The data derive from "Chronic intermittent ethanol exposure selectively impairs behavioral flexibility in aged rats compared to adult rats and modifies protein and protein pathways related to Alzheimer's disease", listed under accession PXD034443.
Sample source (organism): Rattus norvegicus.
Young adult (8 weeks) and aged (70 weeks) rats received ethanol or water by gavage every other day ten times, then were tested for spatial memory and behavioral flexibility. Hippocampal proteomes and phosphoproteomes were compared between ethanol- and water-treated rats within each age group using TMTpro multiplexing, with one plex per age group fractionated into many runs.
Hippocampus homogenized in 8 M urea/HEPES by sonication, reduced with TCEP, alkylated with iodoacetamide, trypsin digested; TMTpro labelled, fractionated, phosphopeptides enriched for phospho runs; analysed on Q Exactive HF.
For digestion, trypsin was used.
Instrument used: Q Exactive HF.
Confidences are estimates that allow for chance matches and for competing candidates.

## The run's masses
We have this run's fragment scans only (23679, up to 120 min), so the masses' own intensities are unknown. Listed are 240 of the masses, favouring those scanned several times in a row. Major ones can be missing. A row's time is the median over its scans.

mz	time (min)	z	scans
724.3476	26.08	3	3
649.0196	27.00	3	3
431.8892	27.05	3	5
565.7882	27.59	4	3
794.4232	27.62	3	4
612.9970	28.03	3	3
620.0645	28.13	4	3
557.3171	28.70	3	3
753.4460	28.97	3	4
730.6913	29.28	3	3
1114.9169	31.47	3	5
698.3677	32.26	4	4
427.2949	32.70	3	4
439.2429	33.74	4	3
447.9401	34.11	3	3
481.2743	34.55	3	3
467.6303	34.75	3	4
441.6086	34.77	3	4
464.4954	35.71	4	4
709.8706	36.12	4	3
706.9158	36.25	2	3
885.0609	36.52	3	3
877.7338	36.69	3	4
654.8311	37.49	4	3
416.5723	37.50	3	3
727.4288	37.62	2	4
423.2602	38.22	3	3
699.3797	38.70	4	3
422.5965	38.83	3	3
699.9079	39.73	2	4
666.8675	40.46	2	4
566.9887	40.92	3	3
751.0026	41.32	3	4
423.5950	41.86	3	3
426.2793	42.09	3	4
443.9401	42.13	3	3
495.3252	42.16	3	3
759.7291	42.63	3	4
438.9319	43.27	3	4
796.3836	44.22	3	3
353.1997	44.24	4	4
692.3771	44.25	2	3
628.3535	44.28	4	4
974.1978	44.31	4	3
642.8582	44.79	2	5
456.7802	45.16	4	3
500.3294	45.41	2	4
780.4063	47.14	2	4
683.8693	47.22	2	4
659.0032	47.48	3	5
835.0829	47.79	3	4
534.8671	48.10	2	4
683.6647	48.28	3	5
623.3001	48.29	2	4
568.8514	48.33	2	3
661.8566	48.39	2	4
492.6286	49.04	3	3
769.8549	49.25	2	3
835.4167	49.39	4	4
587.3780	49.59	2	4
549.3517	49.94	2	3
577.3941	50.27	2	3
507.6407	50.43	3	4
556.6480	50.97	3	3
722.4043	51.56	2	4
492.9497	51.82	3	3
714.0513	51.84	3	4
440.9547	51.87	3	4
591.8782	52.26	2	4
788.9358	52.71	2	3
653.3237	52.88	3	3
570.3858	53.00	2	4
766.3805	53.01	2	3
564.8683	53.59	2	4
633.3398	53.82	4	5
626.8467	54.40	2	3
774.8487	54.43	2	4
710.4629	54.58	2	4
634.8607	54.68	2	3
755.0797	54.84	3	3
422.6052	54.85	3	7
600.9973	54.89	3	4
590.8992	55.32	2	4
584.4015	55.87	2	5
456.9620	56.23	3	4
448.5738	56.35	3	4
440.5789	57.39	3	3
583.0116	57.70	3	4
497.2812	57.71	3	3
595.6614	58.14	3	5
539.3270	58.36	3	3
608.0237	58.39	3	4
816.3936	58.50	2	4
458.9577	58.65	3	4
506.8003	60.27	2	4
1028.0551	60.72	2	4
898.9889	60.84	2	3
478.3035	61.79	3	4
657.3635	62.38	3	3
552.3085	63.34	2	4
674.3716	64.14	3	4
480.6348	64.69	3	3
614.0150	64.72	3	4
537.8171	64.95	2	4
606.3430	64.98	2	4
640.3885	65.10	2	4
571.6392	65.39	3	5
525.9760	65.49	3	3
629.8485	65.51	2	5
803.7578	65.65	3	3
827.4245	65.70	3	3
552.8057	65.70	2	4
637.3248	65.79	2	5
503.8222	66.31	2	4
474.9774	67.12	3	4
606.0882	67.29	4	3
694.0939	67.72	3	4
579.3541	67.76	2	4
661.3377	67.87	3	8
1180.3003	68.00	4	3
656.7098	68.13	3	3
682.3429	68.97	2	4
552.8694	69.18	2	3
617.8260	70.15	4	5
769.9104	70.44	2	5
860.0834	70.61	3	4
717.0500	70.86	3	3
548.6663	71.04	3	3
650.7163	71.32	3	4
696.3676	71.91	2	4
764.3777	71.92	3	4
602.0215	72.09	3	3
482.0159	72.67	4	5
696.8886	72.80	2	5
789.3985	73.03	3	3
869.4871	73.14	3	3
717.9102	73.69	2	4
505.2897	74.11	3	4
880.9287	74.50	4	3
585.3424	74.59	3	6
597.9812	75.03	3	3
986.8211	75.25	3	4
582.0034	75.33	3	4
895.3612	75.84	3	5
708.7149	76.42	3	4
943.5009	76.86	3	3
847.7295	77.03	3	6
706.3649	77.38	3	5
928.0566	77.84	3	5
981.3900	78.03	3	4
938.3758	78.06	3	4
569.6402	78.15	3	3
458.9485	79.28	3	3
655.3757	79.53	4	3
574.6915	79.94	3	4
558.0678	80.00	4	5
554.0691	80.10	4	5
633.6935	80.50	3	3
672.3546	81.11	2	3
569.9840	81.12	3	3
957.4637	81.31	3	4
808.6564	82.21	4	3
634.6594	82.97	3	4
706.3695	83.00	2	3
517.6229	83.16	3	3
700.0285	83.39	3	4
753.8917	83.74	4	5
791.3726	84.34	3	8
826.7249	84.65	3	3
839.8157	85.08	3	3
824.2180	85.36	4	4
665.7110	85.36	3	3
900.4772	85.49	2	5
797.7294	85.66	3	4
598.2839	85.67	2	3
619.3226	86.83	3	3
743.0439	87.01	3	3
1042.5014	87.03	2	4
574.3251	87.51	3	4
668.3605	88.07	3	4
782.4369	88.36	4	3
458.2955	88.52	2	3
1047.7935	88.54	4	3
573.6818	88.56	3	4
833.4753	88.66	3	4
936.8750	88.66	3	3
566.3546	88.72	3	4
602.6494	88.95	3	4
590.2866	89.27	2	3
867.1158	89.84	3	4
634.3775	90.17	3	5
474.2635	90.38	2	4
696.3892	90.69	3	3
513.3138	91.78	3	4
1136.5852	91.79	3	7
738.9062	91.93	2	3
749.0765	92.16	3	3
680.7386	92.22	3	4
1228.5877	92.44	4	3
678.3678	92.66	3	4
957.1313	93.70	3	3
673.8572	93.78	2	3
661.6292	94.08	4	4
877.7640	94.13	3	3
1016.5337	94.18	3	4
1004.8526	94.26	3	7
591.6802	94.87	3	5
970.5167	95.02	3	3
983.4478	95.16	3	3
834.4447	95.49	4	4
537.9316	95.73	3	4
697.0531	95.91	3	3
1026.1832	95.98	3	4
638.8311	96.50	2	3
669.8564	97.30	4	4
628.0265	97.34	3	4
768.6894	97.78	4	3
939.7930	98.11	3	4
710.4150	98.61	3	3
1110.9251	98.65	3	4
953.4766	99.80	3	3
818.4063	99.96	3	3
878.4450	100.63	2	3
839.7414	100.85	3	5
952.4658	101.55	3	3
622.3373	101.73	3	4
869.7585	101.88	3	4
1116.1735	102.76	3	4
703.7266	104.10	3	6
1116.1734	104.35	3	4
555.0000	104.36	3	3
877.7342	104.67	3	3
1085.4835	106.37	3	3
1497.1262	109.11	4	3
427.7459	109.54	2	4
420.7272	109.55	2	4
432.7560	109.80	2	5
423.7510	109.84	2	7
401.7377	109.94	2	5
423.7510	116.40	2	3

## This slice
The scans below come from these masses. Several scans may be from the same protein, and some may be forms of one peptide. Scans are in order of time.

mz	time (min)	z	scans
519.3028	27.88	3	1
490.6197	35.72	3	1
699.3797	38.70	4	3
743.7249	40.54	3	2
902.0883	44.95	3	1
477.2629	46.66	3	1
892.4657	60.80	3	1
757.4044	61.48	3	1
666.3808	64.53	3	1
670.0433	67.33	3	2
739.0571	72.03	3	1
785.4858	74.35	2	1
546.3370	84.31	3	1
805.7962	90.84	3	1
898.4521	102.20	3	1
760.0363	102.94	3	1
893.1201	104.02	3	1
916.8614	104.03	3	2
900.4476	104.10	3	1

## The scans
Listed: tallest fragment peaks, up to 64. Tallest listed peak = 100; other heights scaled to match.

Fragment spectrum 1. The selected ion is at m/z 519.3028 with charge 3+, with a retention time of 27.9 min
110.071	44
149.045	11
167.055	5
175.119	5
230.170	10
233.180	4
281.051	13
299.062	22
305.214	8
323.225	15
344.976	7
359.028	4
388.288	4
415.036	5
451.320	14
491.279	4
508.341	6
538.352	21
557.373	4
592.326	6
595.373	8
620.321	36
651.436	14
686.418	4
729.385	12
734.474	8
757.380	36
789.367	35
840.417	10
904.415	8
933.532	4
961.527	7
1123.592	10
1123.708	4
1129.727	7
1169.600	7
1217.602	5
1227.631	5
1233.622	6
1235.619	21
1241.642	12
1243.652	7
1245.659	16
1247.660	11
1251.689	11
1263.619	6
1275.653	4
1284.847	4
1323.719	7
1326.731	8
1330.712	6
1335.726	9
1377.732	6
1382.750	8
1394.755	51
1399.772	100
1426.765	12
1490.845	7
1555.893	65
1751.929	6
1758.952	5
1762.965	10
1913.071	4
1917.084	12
Annotation:
y1 451.320
y2 508.341
y3 595.373
b5 961.527
b2-NH3 557.373
b3-NH3 686.418
a5 933.532
prec 1555.893
whole tag 305.214
Ranked matches:
1) (+304.21)-RIEEESGK(+304.21) (confidence 0.85)
Source protein: Pyridoxal-dependent decarboxylase domain-containing protein 1 (Pdxdc1, A0A1W2Q6L1)

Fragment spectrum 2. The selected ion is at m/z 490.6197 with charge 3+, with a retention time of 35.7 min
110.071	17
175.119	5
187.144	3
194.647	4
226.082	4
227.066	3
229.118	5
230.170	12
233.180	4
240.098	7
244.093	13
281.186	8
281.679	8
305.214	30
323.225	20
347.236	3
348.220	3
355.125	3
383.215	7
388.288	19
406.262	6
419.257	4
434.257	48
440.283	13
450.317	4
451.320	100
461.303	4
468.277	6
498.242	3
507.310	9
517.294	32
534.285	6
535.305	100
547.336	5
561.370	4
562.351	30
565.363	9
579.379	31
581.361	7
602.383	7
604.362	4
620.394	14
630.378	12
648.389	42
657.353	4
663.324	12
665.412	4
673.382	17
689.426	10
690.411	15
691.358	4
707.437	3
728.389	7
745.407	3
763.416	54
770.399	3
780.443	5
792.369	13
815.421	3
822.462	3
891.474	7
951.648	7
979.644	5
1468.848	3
Annotation:
y1 451.320
y2 579.379
y3 707.437
y4 822.462
y5++ 468.277
b1 434.257
b2 535.305
b3 648.389
b4 763.416
b5 891.474
y2-H2O 561.370
y2-NH3 562.351
y2-NH3++ 281.679
y3-H2O 689.426
y3-NH3 690.411
b2-H2O 517.294
b3-H2O 630.378
b4-H2O 745.407
a1 406.262
a2 507.310
a3 620.394
internal LD 229.118
internal DQ 244.093
whole tag 305.214
Ranked matches:
1) (+304.21)-ETLDQQK(+304.21) (confidence 0.99)
Source protein: Coatomer subunit alpha (Copa, G3V6T1)

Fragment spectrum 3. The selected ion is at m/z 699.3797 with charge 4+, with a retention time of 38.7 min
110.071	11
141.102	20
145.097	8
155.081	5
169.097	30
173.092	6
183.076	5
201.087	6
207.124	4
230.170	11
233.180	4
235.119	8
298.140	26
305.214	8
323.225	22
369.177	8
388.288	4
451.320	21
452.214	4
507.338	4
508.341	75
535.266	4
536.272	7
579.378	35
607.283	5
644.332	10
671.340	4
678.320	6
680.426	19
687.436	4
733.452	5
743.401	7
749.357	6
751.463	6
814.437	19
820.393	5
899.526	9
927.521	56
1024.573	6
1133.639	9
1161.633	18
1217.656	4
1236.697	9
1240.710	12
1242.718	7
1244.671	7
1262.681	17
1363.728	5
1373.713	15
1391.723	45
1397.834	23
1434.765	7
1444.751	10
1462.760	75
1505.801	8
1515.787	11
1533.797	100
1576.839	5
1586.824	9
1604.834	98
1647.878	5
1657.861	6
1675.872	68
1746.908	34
Annotation:
y1 451.320
y2 508.341
y3 579.378
y4 680.426
y5 751.463
b3 644.332
b4 743.401
b5 814.437
b6 927.521
b7 1024.573
b8 1161.633
b9 1262.681
b10 1391.723
b11 1462.760
b12 1533.797
b13 1604.834
b14 1675.872
b15 1746.908
y5-H2O 733.452
b9-H2O 1244.671
b10-H2O 1373.713
b11-H2O 1444.751
b12-H2O 1515.787
b13-H2O 1586.824
b14-H2O 1657.861
a6 899.526
a8 1133.639
a10 1363.728
a11 1434.765
a12 1505.801
a13 1576.839
a14 1647.878
internal AP-CO 141.102
internal AT-CO 145.097
internal AT-H2O 155.081
internal AP 169.097
internal AT 173.092
internal EA-H2O 183.076
internal EA 201.087
internal PH-CO 207.124
internal PH 235.119
internal PAE 298.140
internal APAE 369.177
internal PHTEAA 607.283
Imm-H 110.071
whole tag 305.214
Ranked matches:
1) (+304.21)-HSDVALPHTEAAAAAPAEATAGK(+304.21) (confidence 0.99)
Source protein: Regulating synaptic membrane exocytosis protein 1 (Rims1, Q9JIR4)

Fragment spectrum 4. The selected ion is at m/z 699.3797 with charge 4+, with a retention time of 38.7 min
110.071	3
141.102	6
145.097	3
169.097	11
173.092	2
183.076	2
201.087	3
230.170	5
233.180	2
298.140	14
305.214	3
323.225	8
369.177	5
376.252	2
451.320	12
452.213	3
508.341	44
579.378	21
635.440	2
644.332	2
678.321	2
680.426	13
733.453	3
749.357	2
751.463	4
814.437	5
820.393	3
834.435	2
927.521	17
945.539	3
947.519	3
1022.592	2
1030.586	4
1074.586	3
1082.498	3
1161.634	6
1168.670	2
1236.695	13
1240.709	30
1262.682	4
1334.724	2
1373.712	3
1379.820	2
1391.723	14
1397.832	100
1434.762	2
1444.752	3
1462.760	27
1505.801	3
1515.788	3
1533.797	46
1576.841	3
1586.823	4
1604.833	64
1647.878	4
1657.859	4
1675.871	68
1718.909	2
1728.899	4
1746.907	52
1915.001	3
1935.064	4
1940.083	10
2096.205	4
Same precursor as scan 3 and at about the same time. Shared peaks include scan 3's b13, b14, b15, y1, y2, y3, y4 and y5.
Annotation:
y1 451.320
y2 508.341
y3 579.378
y4 680.426
y5 751.463
b3 644.332
b5 814.437
b6 927.521
b8 1161.634
b9 1262.682
b10 1391.723
b11 1462.760
b12 1533.797
b13 1604.833
b14 1675.871
b15 1746.907
b17 1915.001
y5-H2O 733.453
y8-H2O 1030.586
b10-H2O 1373.712
b11-H2O 1444.752
b12-H2O 1515.788
b13-H2O 1586.823
b14-H2O 1657.859
b15-H2O 1728.899
a11 1434.762
a12 1505.801
a13 1576.841
a14 1647.878
a15 1718.909
internal AP-CO 141.102
internal AT-CO 145.097
internal AP 169.097
internal AT 173.092
internal EA-H2O 183.076
internal EA 201.087
internal PAE 298.140
internal APAE 369.177
Imm-H 110.071
whole tag 305.214
Ranked matches:
1) (+304.21)-HSDVALPHTEAAAAAPAEATAGK(+304.21) (confidence 0.99)
Source protein: Regulating synaptic membrane exocytosis protein 1 (Rims1, Q9JIR4)

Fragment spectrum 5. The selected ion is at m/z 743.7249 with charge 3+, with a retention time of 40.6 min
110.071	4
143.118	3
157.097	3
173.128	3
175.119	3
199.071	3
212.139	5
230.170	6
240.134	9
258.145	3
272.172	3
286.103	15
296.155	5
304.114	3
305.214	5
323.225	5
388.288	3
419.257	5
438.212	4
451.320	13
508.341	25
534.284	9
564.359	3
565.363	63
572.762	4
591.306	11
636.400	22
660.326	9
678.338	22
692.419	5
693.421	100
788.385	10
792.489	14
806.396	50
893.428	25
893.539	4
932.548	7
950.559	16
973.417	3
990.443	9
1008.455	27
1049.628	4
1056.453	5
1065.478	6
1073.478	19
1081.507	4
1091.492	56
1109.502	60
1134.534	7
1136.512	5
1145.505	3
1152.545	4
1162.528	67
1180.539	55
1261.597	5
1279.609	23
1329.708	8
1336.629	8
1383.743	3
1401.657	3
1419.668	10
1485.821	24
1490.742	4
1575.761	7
Annotation:
y1 451.320
y2 508.341
y3 565.363
y4 636.400
y5 693.421
y6 792.489
y7 893.539
y8 950.559
y9 1049.628
b1 419.257
b2 534.284
b3 591.306
b4 678.338
b5 806.396
b6 893.428
b7 1008.455
b8 1109.502
b9 1180.539
b10 1279.609
b11 1336.629
y8-H2O 932.548
b4-H2O 660.326
b5-H2O 788.385
b7-H2O 990.443
b8-H2O 1091.492
b9-H2O 1162.528
b10-H2O 1261.597
b12-H2O 1419.668
b14-H2O 1575.761
a8 1081.507
a9 1152.545
internal VG 157.097
internal VGT-H2O 240.134
internal VGT 258.145
internal SDT-H2O 286.103
internal SDT 304.114
whole tag 305.214
Ranked matches:
1) (+304.21)-NDGSQSDTAVGTVGAGGK(+304.21) (confidence 0.99)
Source protein: Regulating synaptic membrane exocytosis protein 1 (Rims1, Q9JIR4)

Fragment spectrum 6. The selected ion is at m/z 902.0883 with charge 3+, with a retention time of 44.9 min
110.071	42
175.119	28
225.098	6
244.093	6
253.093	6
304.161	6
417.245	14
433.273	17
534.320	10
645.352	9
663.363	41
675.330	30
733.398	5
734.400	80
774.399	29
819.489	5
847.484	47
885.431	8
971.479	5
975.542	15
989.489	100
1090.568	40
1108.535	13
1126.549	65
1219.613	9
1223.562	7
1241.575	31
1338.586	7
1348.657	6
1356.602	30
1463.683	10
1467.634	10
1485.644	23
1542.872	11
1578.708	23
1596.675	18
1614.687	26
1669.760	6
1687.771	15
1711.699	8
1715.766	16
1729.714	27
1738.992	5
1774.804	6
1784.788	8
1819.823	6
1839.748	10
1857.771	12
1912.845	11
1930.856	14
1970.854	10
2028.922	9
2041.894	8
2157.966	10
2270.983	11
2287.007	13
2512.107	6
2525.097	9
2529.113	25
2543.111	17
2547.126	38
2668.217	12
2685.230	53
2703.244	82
Annotation:
y1 175.119
y2 304.161
y3 417.245
y5 675.330
y6 774.399
y8 989.489
y9 1126.549
y10 1241.575
y11 1356.602
y12 1485.644
y13 1614.687
y14 1729.714
y15 1857.771
y16 1970.854
y17 2041.894
b1 433.273
b2 534.320
b3 663.363
b4 734.400
b5 847.484
b6 975.542
b7 1090.568
b8 1219.613
b9 1348.657
b10 1463.683
b11 1578.708
b12 1715.766
b14 1930.856
y7-NH3 885.431
y8-H2O 971.479
y9-H2O 1108.535
y10-H2O 1223.562
y11-H2O 1338.586
y12-H2O 1467.634
y13-H2O 1596.675
y14-H2O 1711.699
y15-H2O 1839.748
b3-H2O 645.352
b13-H2O 1784.788
b14-H2O 1912.845
b17-NH3 2270.983
b19-H2O 2512.107
a5 819.489
a12 1687.771
internal HS 225.098
internal QD 244.093
internal DH 253.093
Imm-H 110.071
Ranked matches:
1) (+304.21)-QTEALQDEEDDHSQVEELER (confidence 0.99)
Source protein: Pyridoxal-dependent decarboxylase domain-containing protein 1 (Pdxdc1, A0A1W2Q6L1)

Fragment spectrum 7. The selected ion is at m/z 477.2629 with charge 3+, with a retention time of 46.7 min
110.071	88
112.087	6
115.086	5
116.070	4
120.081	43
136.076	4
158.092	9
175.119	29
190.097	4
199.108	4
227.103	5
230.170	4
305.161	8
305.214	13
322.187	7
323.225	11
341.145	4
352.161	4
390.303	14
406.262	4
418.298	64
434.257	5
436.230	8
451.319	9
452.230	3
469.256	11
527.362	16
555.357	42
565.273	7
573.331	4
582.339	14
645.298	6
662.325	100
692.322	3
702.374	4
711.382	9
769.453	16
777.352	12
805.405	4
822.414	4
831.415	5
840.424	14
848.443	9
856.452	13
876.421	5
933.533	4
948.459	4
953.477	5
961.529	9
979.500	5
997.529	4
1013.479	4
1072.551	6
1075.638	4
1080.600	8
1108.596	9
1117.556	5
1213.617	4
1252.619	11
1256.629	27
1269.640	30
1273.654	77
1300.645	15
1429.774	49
Annotation:
y1 175.119
y2 322.187
y3 469.256
y4 582.339
y5 711.382
y6 840.424
b1 434.257
b4 848.443
b5 961.529
b6 1108.596
y1-NH3 158.092
y2-NH3 305.161
y3-NH3 452.230
y6-H2O 822.414
y7-NH3 979.500
b2-NH3 573.331
b3-NH3 702.374
b4-NH3 831.415
a1 406.262
a5 933.533
a6 1080.600
prec 1429.774
Imm-R-NH3 112.087
Imm-F 120.081
whole tag 305.214
Ranked matches:
1) (+304.21)-EREELFFR (confidence 0.99)
Source protein: Phospholipid-transporting ATPase (Atp11a, D4A7K5)

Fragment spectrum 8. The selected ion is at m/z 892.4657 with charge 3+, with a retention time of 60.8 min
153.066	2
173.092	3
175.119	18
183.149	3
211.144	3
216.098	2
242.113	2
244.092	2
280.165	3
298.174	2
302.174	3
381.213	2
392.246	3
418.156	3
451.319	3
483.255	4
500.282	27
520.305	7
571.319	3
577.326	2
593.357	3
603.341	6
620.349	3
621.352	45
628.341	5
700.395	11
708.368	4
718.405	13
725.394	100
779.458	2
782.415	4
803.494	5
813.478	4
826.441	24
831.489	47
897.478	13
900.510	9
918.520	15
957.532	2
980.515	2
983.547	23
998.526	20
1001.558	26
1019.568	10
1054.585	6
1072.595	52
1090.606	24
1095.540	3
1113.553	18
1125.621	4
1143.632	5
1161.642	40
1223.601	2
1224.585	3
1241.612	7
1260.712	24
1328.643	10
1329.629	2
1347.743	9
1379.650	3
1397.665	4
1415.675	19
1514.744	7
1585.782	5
Annotation:
y1 175.119
y4 500.282
y5 571.319
y6 628.341
y7 725.394
y8 826.441
y9 897.478
y10 998.526
y11 1113.553
y12 1241.612
y13 1328.643
y14 1415.675
y15 1514.744
y16 1585.782
b1 392.246
b2 520.305
b3 621.352
b4 718.405
b5 831.489
b6 918.520
b7 1019.568
b8 1090.606
b9 1161.642
b10 1260.712
b11 1347.743
y4-NH3 483.255
y7-NH3 708.368
y10-H2O 980.515
y11-H2O 1095.540
y12-H2O 1223.601
y12-NH3 1224.585
y14-H2O 1397.665
b3-H2O 603.341
b4-H2O 700.395
b5-H2O 813.478
b6-H2O 900.510
b7-H2O 1001.558
b8-H2O 1072.595
b9-H2O 1143.632
a3 593.357
a5 803.494
internal TA 173.092
internal PL-CO 183.149
internal PL 211.144
internal SQ 216.098
internal QD 244.092
internal PLS-H2O 280.165
internal PLS 298.174
internal SSQD 418.156
Ranked matches:
1) (+304.21)-SQTPLSTAAVSSQDTATPGAPLDR (confidence 0.99)
Source protein: a variant or close relative of Regulating synaptic membrane exocytosis protein 1 (Rims1, Q9JIR4)

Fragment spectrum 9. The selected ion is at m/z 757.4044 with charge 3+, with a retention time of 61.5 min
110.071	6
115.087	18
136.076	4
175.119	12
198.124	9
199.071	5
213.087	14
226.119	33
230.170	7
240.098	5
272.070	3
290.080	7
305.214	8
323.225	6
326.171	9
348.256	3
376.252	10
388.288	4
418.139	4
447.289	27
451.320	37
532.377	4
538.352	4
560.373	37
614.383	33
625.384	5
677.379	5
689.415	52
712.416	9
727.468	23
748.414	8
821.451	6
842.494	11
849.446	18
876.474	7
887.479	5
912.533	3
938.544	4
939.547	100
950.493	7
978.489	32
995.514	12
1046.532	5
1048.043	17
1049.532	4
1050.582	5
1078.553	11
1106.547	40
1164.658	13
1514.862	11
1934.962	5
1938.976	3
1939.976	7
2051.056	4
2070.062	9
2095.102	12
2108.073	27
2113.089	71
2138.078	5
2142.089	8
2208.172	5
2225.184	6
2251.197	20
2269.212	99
Annotation:
y1 451.320
y2 614.383
y3 727.468
y4 842.494
y5 939.547
y7 1164.658
b1 376.252
b2 447.289
b3 560.373
b4 689.415
b5 849.446
b6 978.489
b7 1106.547
y6-NH3 1050.582
a1 348.256
a3 532.377
a5 821.451
a6 950.493
a7 1078.553
internal QP-CO 198.124
internal PD 213.087
internal QP 226.119
internal EC(+57.02)-H2O 272.070
internal EC(+57.02) 290.080
internal PDL 326.171
internal C(+57.02)EQ 418.139
Imm-Y 136.076
whole tag 305.214
Ranked matches:
1) (+304.21)-AAIEC(+57.02)EQPQPDLYK(+304.21) (confidence 0.99)
Source protein: a variant or close relative of Phospholipid-transporting ATPase (Atp11a, D4A7K5)

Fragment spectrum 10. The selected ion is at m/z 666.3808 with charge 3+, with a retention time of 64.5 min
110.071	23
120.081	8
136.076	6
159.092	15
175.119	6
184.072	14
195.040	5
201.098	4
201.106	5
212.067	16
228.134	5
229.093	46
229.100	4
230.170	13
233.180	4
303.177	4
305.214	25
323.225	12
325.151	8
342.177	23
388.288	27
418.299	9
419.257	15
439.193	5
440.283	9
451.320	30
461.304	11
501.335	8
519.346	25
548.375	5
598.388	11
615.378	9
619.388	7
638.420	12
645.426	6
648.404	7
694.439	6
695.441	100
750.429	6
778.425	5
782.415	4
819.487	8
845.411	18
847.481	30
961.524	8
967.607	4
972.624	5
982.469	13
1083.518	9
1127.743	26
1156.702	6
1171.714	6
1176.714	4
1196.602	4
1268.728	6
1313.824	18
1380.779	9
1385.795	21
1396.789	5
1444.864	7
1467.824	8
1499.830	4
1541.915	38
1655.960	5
Annotation:
y1 451.320
y2 598.388
y3 695.441
y4 1127.743
y5 1313.824
y6 1444.864
y7 1541.915
y8 1655.960
b2 229.093
b3 342.177
b2-NH3 212.067
b3-NH3 325.151
b4-NH3 439.193
a2 201.098
internal PM-CO 201.106
internal NL 228.134
internal PM 229.100
internal WK(+304.21) 619.388
internal MWK(+304.21) 750.429
internal PMWK(+304.21) 847.481
Imm-F 120.081
Imm-W 159.092
whole tag 305.214
Ranked matches:
1) NNLNPMWK(+304.21)PFK(+304.21) (confidence 0.99)
Source protein: Copine 3 (Cpne3, D3ZLA3)

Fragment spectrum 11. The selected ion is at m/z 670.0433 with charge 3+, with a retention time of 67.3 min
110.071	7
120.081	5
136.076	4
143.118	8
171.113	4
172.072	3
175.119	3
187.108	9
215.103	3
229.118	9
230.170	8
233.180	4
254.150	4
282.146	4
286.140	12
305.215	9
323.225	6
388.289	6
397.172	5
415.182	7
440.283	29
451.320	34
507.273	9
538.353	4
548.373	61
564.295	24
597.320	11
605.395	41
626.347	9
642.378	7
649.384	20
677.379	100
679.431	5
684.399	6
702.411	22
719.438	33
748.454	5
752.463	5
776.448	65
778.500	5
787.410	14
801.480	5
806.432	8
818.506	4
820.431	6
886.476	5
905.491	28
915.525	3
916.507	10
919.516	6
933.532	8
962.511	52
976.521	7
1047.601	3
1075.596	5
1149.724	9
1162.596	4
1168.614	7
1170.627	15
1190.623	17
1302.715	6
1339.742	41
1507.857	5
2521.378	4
Annotation:
y1 451.320
y2 548.373
y3 605.395
y4 719.438
y5 818.506
y6 933.532
b2 507.273
b3 564.295
b4 677.379
b5 776.448
b6 905.491
b7 962.511
b8 1075.596
b9 1190.623
y4-NH3 702.411
y5-NH3 801.480
y6-H2O 915.525
y6-NH3 916.507
a4 649.384
a5 748.454
a8 1047.601
internal GI-CO 143.118
internal GI 171.113
internal NG 172.072
internal DV-CO 187.108
internal DV 215.103
internal VE 229.118
internal DGI 286.140
internal EGID 415.182
whole tag 305.215
Ranked matches:
1) (+304.21)-SDGIVEGIDVNGPK(+304.21) (confidence 0.99)
Source protein: UBX domain-containing protein 7 (Ubxn7, A6IRS3)

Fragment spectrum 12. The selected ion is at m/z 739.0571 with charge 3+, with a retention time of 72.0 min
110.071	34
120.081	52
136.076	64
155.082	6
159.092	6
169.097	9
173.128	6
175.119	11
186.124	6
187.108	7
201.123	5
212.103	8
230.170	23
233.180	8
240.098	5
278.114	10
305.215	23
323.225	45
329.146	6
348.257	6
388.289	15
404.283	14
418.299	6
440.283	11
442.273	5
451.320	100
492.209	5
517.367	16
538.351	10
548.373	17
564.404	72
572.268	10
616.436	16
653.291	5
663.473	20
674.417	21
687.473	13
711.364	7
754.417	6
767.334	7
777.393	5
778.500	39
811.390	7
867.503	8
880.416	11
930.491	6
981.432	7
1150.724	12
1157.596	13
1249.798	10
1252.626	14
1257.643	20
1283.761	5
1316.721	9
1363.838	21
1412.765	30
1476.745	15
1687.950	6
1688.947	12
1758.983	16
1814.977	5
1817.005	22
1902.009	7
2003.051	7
Annotation:
y1 451.320
y2 564.404
y3 663.473
y4 778.500
b2 201.123
b5 572.268
b8 811.390
b9-H2O 880.416
a2 173.128
internal NVD 329.146
internal YNVD 492.209
internal PAASYY 653.291
Imm-Y 136.076
whole tag 305.215
Ranked matches:
1) LSEQNPAASYYNVDVLK(+304.21) (confidence 0.90)
Source protein: F-BAR domain only protein 2 (Fcho2, D3ZYR1)

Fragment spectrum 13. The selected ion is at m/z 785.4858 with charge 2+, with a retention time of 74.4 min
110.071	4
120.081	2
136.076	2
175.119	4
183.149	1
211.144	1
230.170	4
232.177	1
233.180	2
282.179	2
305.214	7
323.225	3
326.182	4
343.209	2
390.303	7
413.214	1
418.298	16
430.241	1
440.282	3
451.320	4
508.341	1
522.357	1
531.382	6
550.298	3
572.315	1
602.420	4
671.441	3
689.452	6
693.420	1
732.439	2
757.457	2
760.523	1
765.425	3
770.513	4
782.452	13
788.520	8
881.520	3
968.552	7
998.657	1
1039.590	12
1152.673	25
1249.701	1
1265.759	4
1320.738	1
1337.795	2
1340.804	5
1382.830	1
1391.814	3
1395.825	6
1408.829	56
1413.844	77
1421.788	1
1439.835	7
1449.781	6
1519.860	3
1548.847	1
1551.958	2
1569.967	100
Annotation:
y1 175.119
y3 343.209
y4 430.241
y6 572.315
y8 782.452
y9 881.520
y10 968.552
y11 1039.590
y12 1152.673
b1 418.298
b2 531.382
b3 602.420
b4 689.452
b5 788.520
b7 998.657
y3-NH3 326.182
y4-NH3 413.214
y8-NH3 765.425
b4-H2O 671.441
b5-H2O 770.513
a1 390.303
a5 760.523
prec 1569.967
internal PLA 282.179
whole tag 305.214
Ranked matches:
1) (+304.21)-IIASVPLAASPAR (confidence 0.99)
Source protein: Neuronal pentraxin receptor (Nptxr, O35764)

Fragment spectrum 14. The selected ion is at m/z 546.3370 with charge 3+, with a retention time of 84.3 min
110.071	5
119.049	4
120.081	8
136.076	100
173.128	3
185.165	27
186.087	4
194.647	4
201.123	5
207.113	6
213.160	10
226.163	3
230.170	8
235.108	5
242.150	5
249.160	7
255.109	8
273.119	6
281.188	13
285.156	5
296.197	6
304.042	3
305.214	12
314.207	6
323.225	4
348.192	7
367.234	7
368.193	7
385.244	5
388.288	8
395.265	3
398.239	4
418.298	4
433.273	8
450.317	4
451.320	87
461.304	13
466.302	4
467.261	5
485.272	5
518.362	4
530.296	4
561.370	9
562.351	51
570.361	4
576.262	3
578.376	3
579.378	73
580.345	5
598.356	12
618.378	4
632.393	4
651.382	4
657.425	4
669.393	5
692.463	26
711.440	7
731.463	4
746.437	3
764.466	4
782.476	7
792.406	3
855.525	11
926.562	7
Annotation:
y1 451.320
y1++ 226.163
y2 579.378
y3 692.463
y4 855.525
y5 926.562
b2 213.160
b4 398.239
b5 485.272
b6 598.356
b7 711.440
b8 782.476
y2-H2O 561.370
y2-NH3 562.351
b5-H2O 467.261
b6-H2O 580.345
b8-H2O 764.466
a2 185.165
a6 570.361
internal SI-CO 173.128
internal GQ 186.087
internal SI 201.123
internal AY-CO 207.113
internal AY 235.108
internal LQ 242.150
internal GQS-H2O 255.109
internal GQS 273.119
internal VGQ 285.156
internal SII-H2O 296.197
internal SII 314.207
internal IAY 348.192
internal SIIA 385.244
Imm-Y 136.076
whole tag 305.214
Ranked matches:
1) LVGQSIIAYLQK(+304.21) (confidence 0.99)
Source protein: Coatomer subunit alpha (Copa, G3V6T1)

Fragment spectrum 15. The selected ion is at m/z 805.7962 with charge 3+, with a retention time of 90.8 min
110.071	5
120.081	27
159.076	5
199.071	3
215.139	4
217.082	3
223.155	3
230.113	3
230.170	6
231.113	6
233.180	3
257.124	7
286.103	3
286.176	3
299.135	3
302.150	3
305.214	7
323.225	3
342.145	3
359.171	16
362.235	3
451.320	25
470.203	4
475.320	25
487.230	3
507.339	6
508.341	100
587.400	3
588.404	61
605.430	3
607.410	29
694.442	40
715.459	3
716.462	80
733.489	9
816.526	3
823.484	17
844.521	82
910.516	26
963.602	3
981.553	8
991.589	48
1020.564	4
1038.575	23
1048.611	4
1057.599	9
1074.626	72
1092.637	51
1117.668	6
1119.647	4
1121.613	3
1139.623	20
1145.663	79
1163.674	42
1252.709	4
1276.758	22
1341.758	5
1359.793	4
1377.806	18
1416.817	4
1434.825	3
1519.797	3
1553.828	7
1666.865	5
Annotation:
y1 451.320
y2 508.341
y3 607.410
y4 694.442
y5 823.484
y6 910.516
y7 981.553
y8 1038.575
y9 1139.623
y10 1252.709
b1 362.235
b2 475.320
b3 588.404
b4 716.462
b5 844.521
b6 991.589
b7 1092.637
b8 1163.674
b9 1276.758
b10 1377.806
b11 1434.825
y8-H2O 1020.564
y9-H2O 1121.613
b7-H2O 1074.626
b8-H2O 1145.663
b10-H2O 1359.793
b11-H2O 1416.817
a5 816.526
internal TG 159.076
internal SE-H2O 199.071
internal IT 215.139
internal SE 217.082
internal TGA 230.113
internal QQ 257.124
internal TAI 286.176
Imm-F 120.081
whole tag 305.214
Ranked matches:
1) (+304.21)-GLIQQFTAITGASESVGK(+304.21) (confidence 0.99)
Source protein: UBX domain-containing protein 7 (Ubxn7, A6IRS3)

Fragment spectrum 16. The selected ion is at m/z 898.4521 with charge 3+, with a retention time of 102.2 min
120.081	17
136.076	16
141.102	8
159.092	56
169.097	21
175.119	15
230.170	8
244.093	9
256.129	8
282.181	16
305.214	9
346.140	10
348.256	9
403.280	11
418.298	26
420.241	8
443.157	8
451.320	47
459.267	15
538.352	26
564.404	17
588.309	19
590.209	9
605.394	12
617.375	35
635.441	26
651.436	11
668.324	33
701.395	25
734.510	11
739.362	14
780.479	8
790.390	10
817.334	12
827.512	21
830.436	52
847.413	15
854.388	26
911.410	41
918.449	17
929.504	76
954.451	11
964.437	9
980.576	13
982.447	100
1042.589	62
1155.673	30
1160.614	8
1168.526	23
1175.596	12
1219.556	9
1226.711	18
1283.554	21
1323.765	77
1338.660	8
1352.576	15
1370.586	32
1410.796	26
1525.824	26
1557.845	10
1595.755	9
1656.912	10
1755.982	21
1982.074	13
Annotation:
y1 175.119
y4 459.267
y5 588.309
y6 701.395
y7 830.436
y8 929.504
y9 1042.589
y10 1155.673
y11 1226.711
y12 1323.765
y13 1410.796
y14 1525.824
b1 420.241
b3 668.324
b4 739.362
b5 854.388
b6 911.410
b7 982.447
b8 1168.526
b9 1283.554
b10 1370.586
b5-CH4SO 790.390
b6-CH4SO 847.413
b7-CH4SO 918.449
b7-H2O 964.437
b9-CH4SO 1219.556
b10-H2O 1352.576
a7 954.451
internal PA-CO 141.102
internal PA 169.097
internal EN 244.093
internal SPA 256.129
internal PAL 282.181
Imm-W 159.092
whole tag 305.214
Ranked matches:
1) (+304.21)-DTM(+15.99)ADGAWDSPALLVELENAVR (confidence 0.99)
Source protein: Neuronal pentraxin receptor (Nptxr, O35764)

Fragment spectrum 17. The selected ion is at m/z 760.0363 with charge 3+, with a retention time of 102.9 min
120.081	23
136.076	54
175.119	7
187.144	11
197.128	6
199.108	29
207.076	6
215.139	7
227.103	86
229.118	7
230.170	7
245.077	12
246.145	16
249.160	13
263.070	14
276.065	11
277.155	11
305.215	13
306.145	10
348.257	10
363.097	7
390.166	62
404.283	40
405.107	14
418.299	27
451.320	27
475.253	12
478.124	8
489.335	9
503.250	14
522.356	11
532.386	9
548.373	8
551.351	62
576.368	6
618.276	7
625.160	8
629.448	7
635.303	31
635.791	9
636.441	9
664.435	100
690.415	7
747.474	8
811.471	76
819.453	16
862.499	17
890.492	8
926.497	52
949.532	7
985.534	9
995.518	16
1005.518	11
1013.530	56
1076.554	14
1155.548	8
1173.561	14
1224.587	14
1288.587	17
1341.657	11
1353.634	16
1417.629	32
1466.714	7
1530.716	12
Annotation:
y2 246.145
y5 635.303
b1 404.283
b2 551.351
b3 664.435
b4 811.471
b5 926.497
b6 1013.530
b7 1173.561
b8 1288.587
b9 1417.629
b10 1530.716
y2-NH3 229.118
y5-NH3 618.276
b4-CH4SO 747.474
b5-CH4SO 862.499
b6-CH4SO 949.532
b6-H2O 995.518
b7-H2O 1155.548
b8-CH4SO 1224.587
b9-CH4SO 1353.634
b10-CH4SO 1466.714
a3 636.441
a6 985.534
internal PE-CO 199.108
internal PE 227.103
internal DE 245.077
internal YL-CO 249.160
internal M(+15.99)D 263.070
internal C(+57.02)D 276.065
internal YL 277.155
internal DSC(+57.02) 363.097
internal PEY 390.166
internal C(+57.02)DE 405.107
internal DSC(+57.02)D 478.124
internal IPEY 503.250
Imm-F 120.081
Imm-Y 136.076
whole tag 305.215
Ranked matches:
1) (+304.21)-VFIM(+15.99)DSC(+57.02)DELIPEYLN (confidence 0.99)
Source protein: Heat shock protein HSP 90-beta (Hsp90ab1, P34058)

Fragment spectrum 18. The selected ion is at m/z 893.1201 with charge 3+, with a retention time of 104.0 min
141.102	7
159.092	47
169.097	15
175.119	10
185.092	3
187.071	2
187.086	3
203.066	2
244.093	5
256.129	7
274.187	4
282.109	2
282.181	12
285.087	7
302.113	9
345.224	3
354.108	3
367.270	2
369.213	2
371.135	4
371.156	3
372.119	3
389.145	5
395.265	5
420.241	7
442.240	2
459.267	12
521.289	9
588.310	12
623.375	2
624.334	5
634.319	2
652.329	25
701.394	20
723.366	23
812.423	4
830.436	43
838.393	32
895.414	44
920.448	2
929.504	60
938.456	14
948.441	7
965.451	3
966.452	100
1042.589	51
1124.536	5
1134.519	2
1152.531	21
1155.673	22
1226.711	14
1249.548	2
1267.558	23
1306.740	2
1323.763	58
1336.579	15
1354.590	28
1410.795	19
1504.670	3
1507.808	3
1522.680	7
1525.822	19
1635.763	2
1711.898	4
Relative to scan 16, this peptide measures about 16.00 Da lighter. Recurring here: that scan's y7, y8, y9, y10, y11, y12, y13 and y14. Moved by the same mass: that scan's b3 to 652.329, b4 to 723.366, b5 to 838.393, b6 to 895.414, b7 to 966.452.
Annotation:
y1 175.119
y2 274.187
y3 345.224
y4 459.267
y5 588.310
y6 701.394
y7 830.436
y8 929.504
y9 1042.589
y10 1155.673
y11 1226.711
y12 1323.763
y13 1410.795
y14 1525.822
y15 1711.898
b1 420.241
b2 521.289
b3 652.329
b4 723.366
b5 838.393
b6 895.414
b7 966.452
b8 1152.531
b9 1267.558
b10 1354.590
b12 1522.680
b13 1635.763
y4-NH3 442.240
y7-H2O 812.423
y12-NH3 1306.740
y14-H2O 1507.808
b3-H2O 634.319
b7-H2O 948.441
b8-H2O 1134.519
b9-H2O 1249.548
b10-H2O 1336.579
b12-H2O 1504.670
a3 624.334
a7 938.456
a8 1124.536
internal PA-CO 141.102
internal PA 169.097
internal SP 185.092
internal AD 187.071
internal DS 203.066
internal EN 244.093
internal SPA 256.129
internal PAL 282.181
internal WD 302.113
internal SPAL 369.213
internal WDS-H2O 371.135
internal DSPA 371.156
internal WDS 389.145
internal PALL 395.265
internal PALLVE 623.375
Imm-W 159.092
Ranked matches:
1) (+304.21)-DTMADGAWDSPALLVELENAVR (confidence 0.99)
Source protein: Neuronal pentraxin receptor (Nptxr, O35764)

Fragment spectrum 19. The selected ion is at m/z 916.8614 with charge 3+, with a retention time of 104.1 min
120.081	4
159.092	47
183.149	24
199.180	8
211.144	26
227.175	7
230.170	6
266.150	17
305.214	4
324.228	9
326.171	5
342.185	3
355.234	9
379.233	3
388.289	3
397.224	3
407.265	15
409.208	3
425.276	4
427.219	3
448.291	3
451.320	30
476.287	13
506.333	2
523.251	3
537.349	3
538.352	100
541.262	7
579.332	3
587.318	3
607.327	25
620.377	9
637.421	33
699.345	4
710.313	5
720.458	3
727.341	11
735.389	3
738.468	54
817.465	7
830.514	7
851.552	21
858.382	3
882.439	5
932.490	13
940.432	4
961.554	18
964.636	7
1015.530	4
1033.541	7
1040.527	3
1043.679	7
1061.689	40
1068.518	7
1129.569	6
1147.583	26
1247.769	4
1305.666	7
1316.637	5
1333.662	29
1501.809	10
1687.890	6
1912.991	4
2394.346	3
Annotation:
y1 451.320
y2 538.352
y3 637.421
y4 738.468
y5 851.552
y6 964.636
y7 1061.689
y8 1247.769
y19 2394.346
b2 227.175
b3 355.234
b6 620.377
b8 830.514
b9 961.554
b14 1501.809
b15 1687.890
y4-H2O 720.458
y7-H2O 1043.679
a2 199.180
internal PI-CO 183.149
internal PI 211.144
internal PPA 266.150
internal PLL 324.228
internal PLD 326.171
internal PIM 342.185
internal PAPI 379.233
internal WPL 397.224
internal PLLT 425.276
internal PLDT 427.219
internal PPAPI 476.287
internal PLDTN 541.262
internal PPAPIM 607.327
internal PLDTNW 727.341
Imm-W 159.092
whole tag 305.214
Ranked matches:
1) LLQPPAPIMPLDTNWPLLTVSK(+304.21) (confidence 0.99)
Source protein: Coatomer subunit alpha (Copa, G3V6T1)

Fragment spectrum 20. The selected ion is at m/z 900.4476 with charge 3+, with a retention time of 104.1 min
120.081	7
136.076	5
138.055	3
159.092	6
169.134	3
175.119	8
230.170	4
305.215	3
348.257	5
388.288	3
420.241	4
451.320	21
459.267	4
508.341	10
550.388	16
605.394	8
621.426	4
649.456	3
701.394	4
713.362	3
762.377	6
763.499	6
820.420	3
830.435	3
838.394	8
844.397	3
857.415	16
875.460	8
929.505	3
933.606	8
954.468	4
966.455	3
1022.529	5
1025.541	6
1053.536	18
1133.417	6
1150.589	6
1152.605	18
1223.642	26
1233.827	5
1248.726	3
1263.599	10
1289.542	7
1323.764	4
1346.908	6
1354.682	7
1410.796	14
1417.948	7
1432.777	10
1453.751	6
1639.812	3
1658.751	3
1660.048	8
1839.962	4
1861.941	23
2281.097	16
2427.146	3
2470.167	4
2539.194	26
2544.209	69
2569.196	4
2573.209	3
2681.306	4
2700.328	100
Annotation:
y1 175.119
y4 459.267
y6 701.394
y7 830.435
y8 929.505
y12 1323.764
y13 1410.796
y17 1861.941
b1 420.241
b5 838.394
b7 966.455
b9 1289.542
Imm-W 159.092
whole tag 305.215
Ranked matches:
1) (+304.21)-DTMADGAWDSPALLVELENAVR + a sodium ion in place of a proton (+21.982 Da) (site open) (confidence 0.40)
Source protein: Neuronal pentraxin receptor (Nptxr, O35764), if the peptide is right

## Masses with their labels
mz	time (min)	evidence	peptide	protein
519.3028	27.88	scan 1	(+304.21)-RIEEESGK(+304.21)	Pdxdc1
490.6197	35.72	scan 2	(+304.21)-ETLDQQK(+304.21)	Copa
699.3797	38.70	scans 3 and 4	(+304.21)-HSDVALPHTEAAAAAPAEATAGK(+304.21)	Rims1
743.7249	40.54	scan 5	(+304.21)-NDGSQSDTAVGTVGAGGK(+304.21)	Rims1
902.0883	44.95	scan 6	(+304.21)-QTEALQDEEDDHSQVEELER	Pdxdc1
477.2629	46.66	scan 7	(+304.21)-EREELFFR	Atp11a
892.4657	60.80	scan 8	(+304.21)-SQTPLSTAAVSSQDTATPGAPLDR	a variant or close relative of Rims1
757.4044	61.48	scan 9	(+304.21)-AAIEC(+57.02)EQPQPDLYK(+304.21)	a variant or close relative of Atp11a
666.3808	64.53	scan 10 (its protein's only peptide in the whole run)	NNLNPMWK(+304.21)PFK(+304.21)	Cpne3 (rests on one peptide)
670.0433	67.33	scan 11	(+304.21)-SDGIVEGIDVNGPK(+304.21)	Ubxn7
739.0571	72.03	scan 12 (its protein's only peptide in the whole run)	LSEQNPAASYYNVDVLK(+304.21)	Fcho2 (rests on one peptide)
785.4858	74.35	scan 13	(+304.21)-IIASVPLAASPAR	Nptxr
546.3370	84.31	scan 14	LVGQSIIAYLQK(+304.21)	Copa
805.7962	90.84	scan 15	(+304.21)-GLIQQFTAITGASESVGK(+304.21)	Ubxn7
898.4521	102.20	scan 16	(+304.21)-DTM(+15.99)ADGAWDSPALLVELENAVR	Nptxr
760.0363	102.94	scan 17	(+304.21)-VFIM(+15.99)DSC(+57.02)DELIPEYLN	Hsp90ab1
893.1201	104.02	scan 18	(+304.21)-DTMADGAWDSPALLVELENAVR	Nptxr
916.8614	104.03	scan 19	LLQPPAPIMPLDTNWPLLTVSK(+304.21)	Copa
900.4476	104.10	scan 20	(+304.21)-DTMADGAWDSPALLVELENAVR plus a sodium ion in place of a proton (+21.982 Da), site not determined (only a guess)	Nptxr, if the peptide is right

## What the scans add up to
- Scans 1 and 6: 2 peptides of Pyridoxal-dependent decarboxylase domain-containing protein 1 (Pdxdc1, A0A1W2Q6L1). These scans cover residues 33-40 and 799-818 of its 820 residues.
- Scans 2, 14 and 19: 3 peptides of Coatomer subunit alpha (Copa, G3V6T1). These scans cover residues 623-634, 797-818 and 1079-1085 of its 1227 residues.
- Scans 3, 4, 5 and 8: 3 peptides of Regulating synaptic membrane exocytosis protein 1 (Rims1, Q9JIR4) or of its close relatives.
- Scans 7 and 9: 2 peptides of Phospholipid-transporting ATPase (Atp11a, D4A7K5) or of its close relatives.
- Scans 11 and 15: 2 peptides of UBX domain-containing protein 7 (Ubxn7, A6IRS3). These scans cover residues 16-33 and 400-413 of its 490 residues.
- Scans 13, 16 and 18: 2 peptides of Neuronal pentraxin receptor (Nptxr, O35764). These scans cover residues 22-34 and 172-193 of its 494 residues. Scan 20 may belong here too.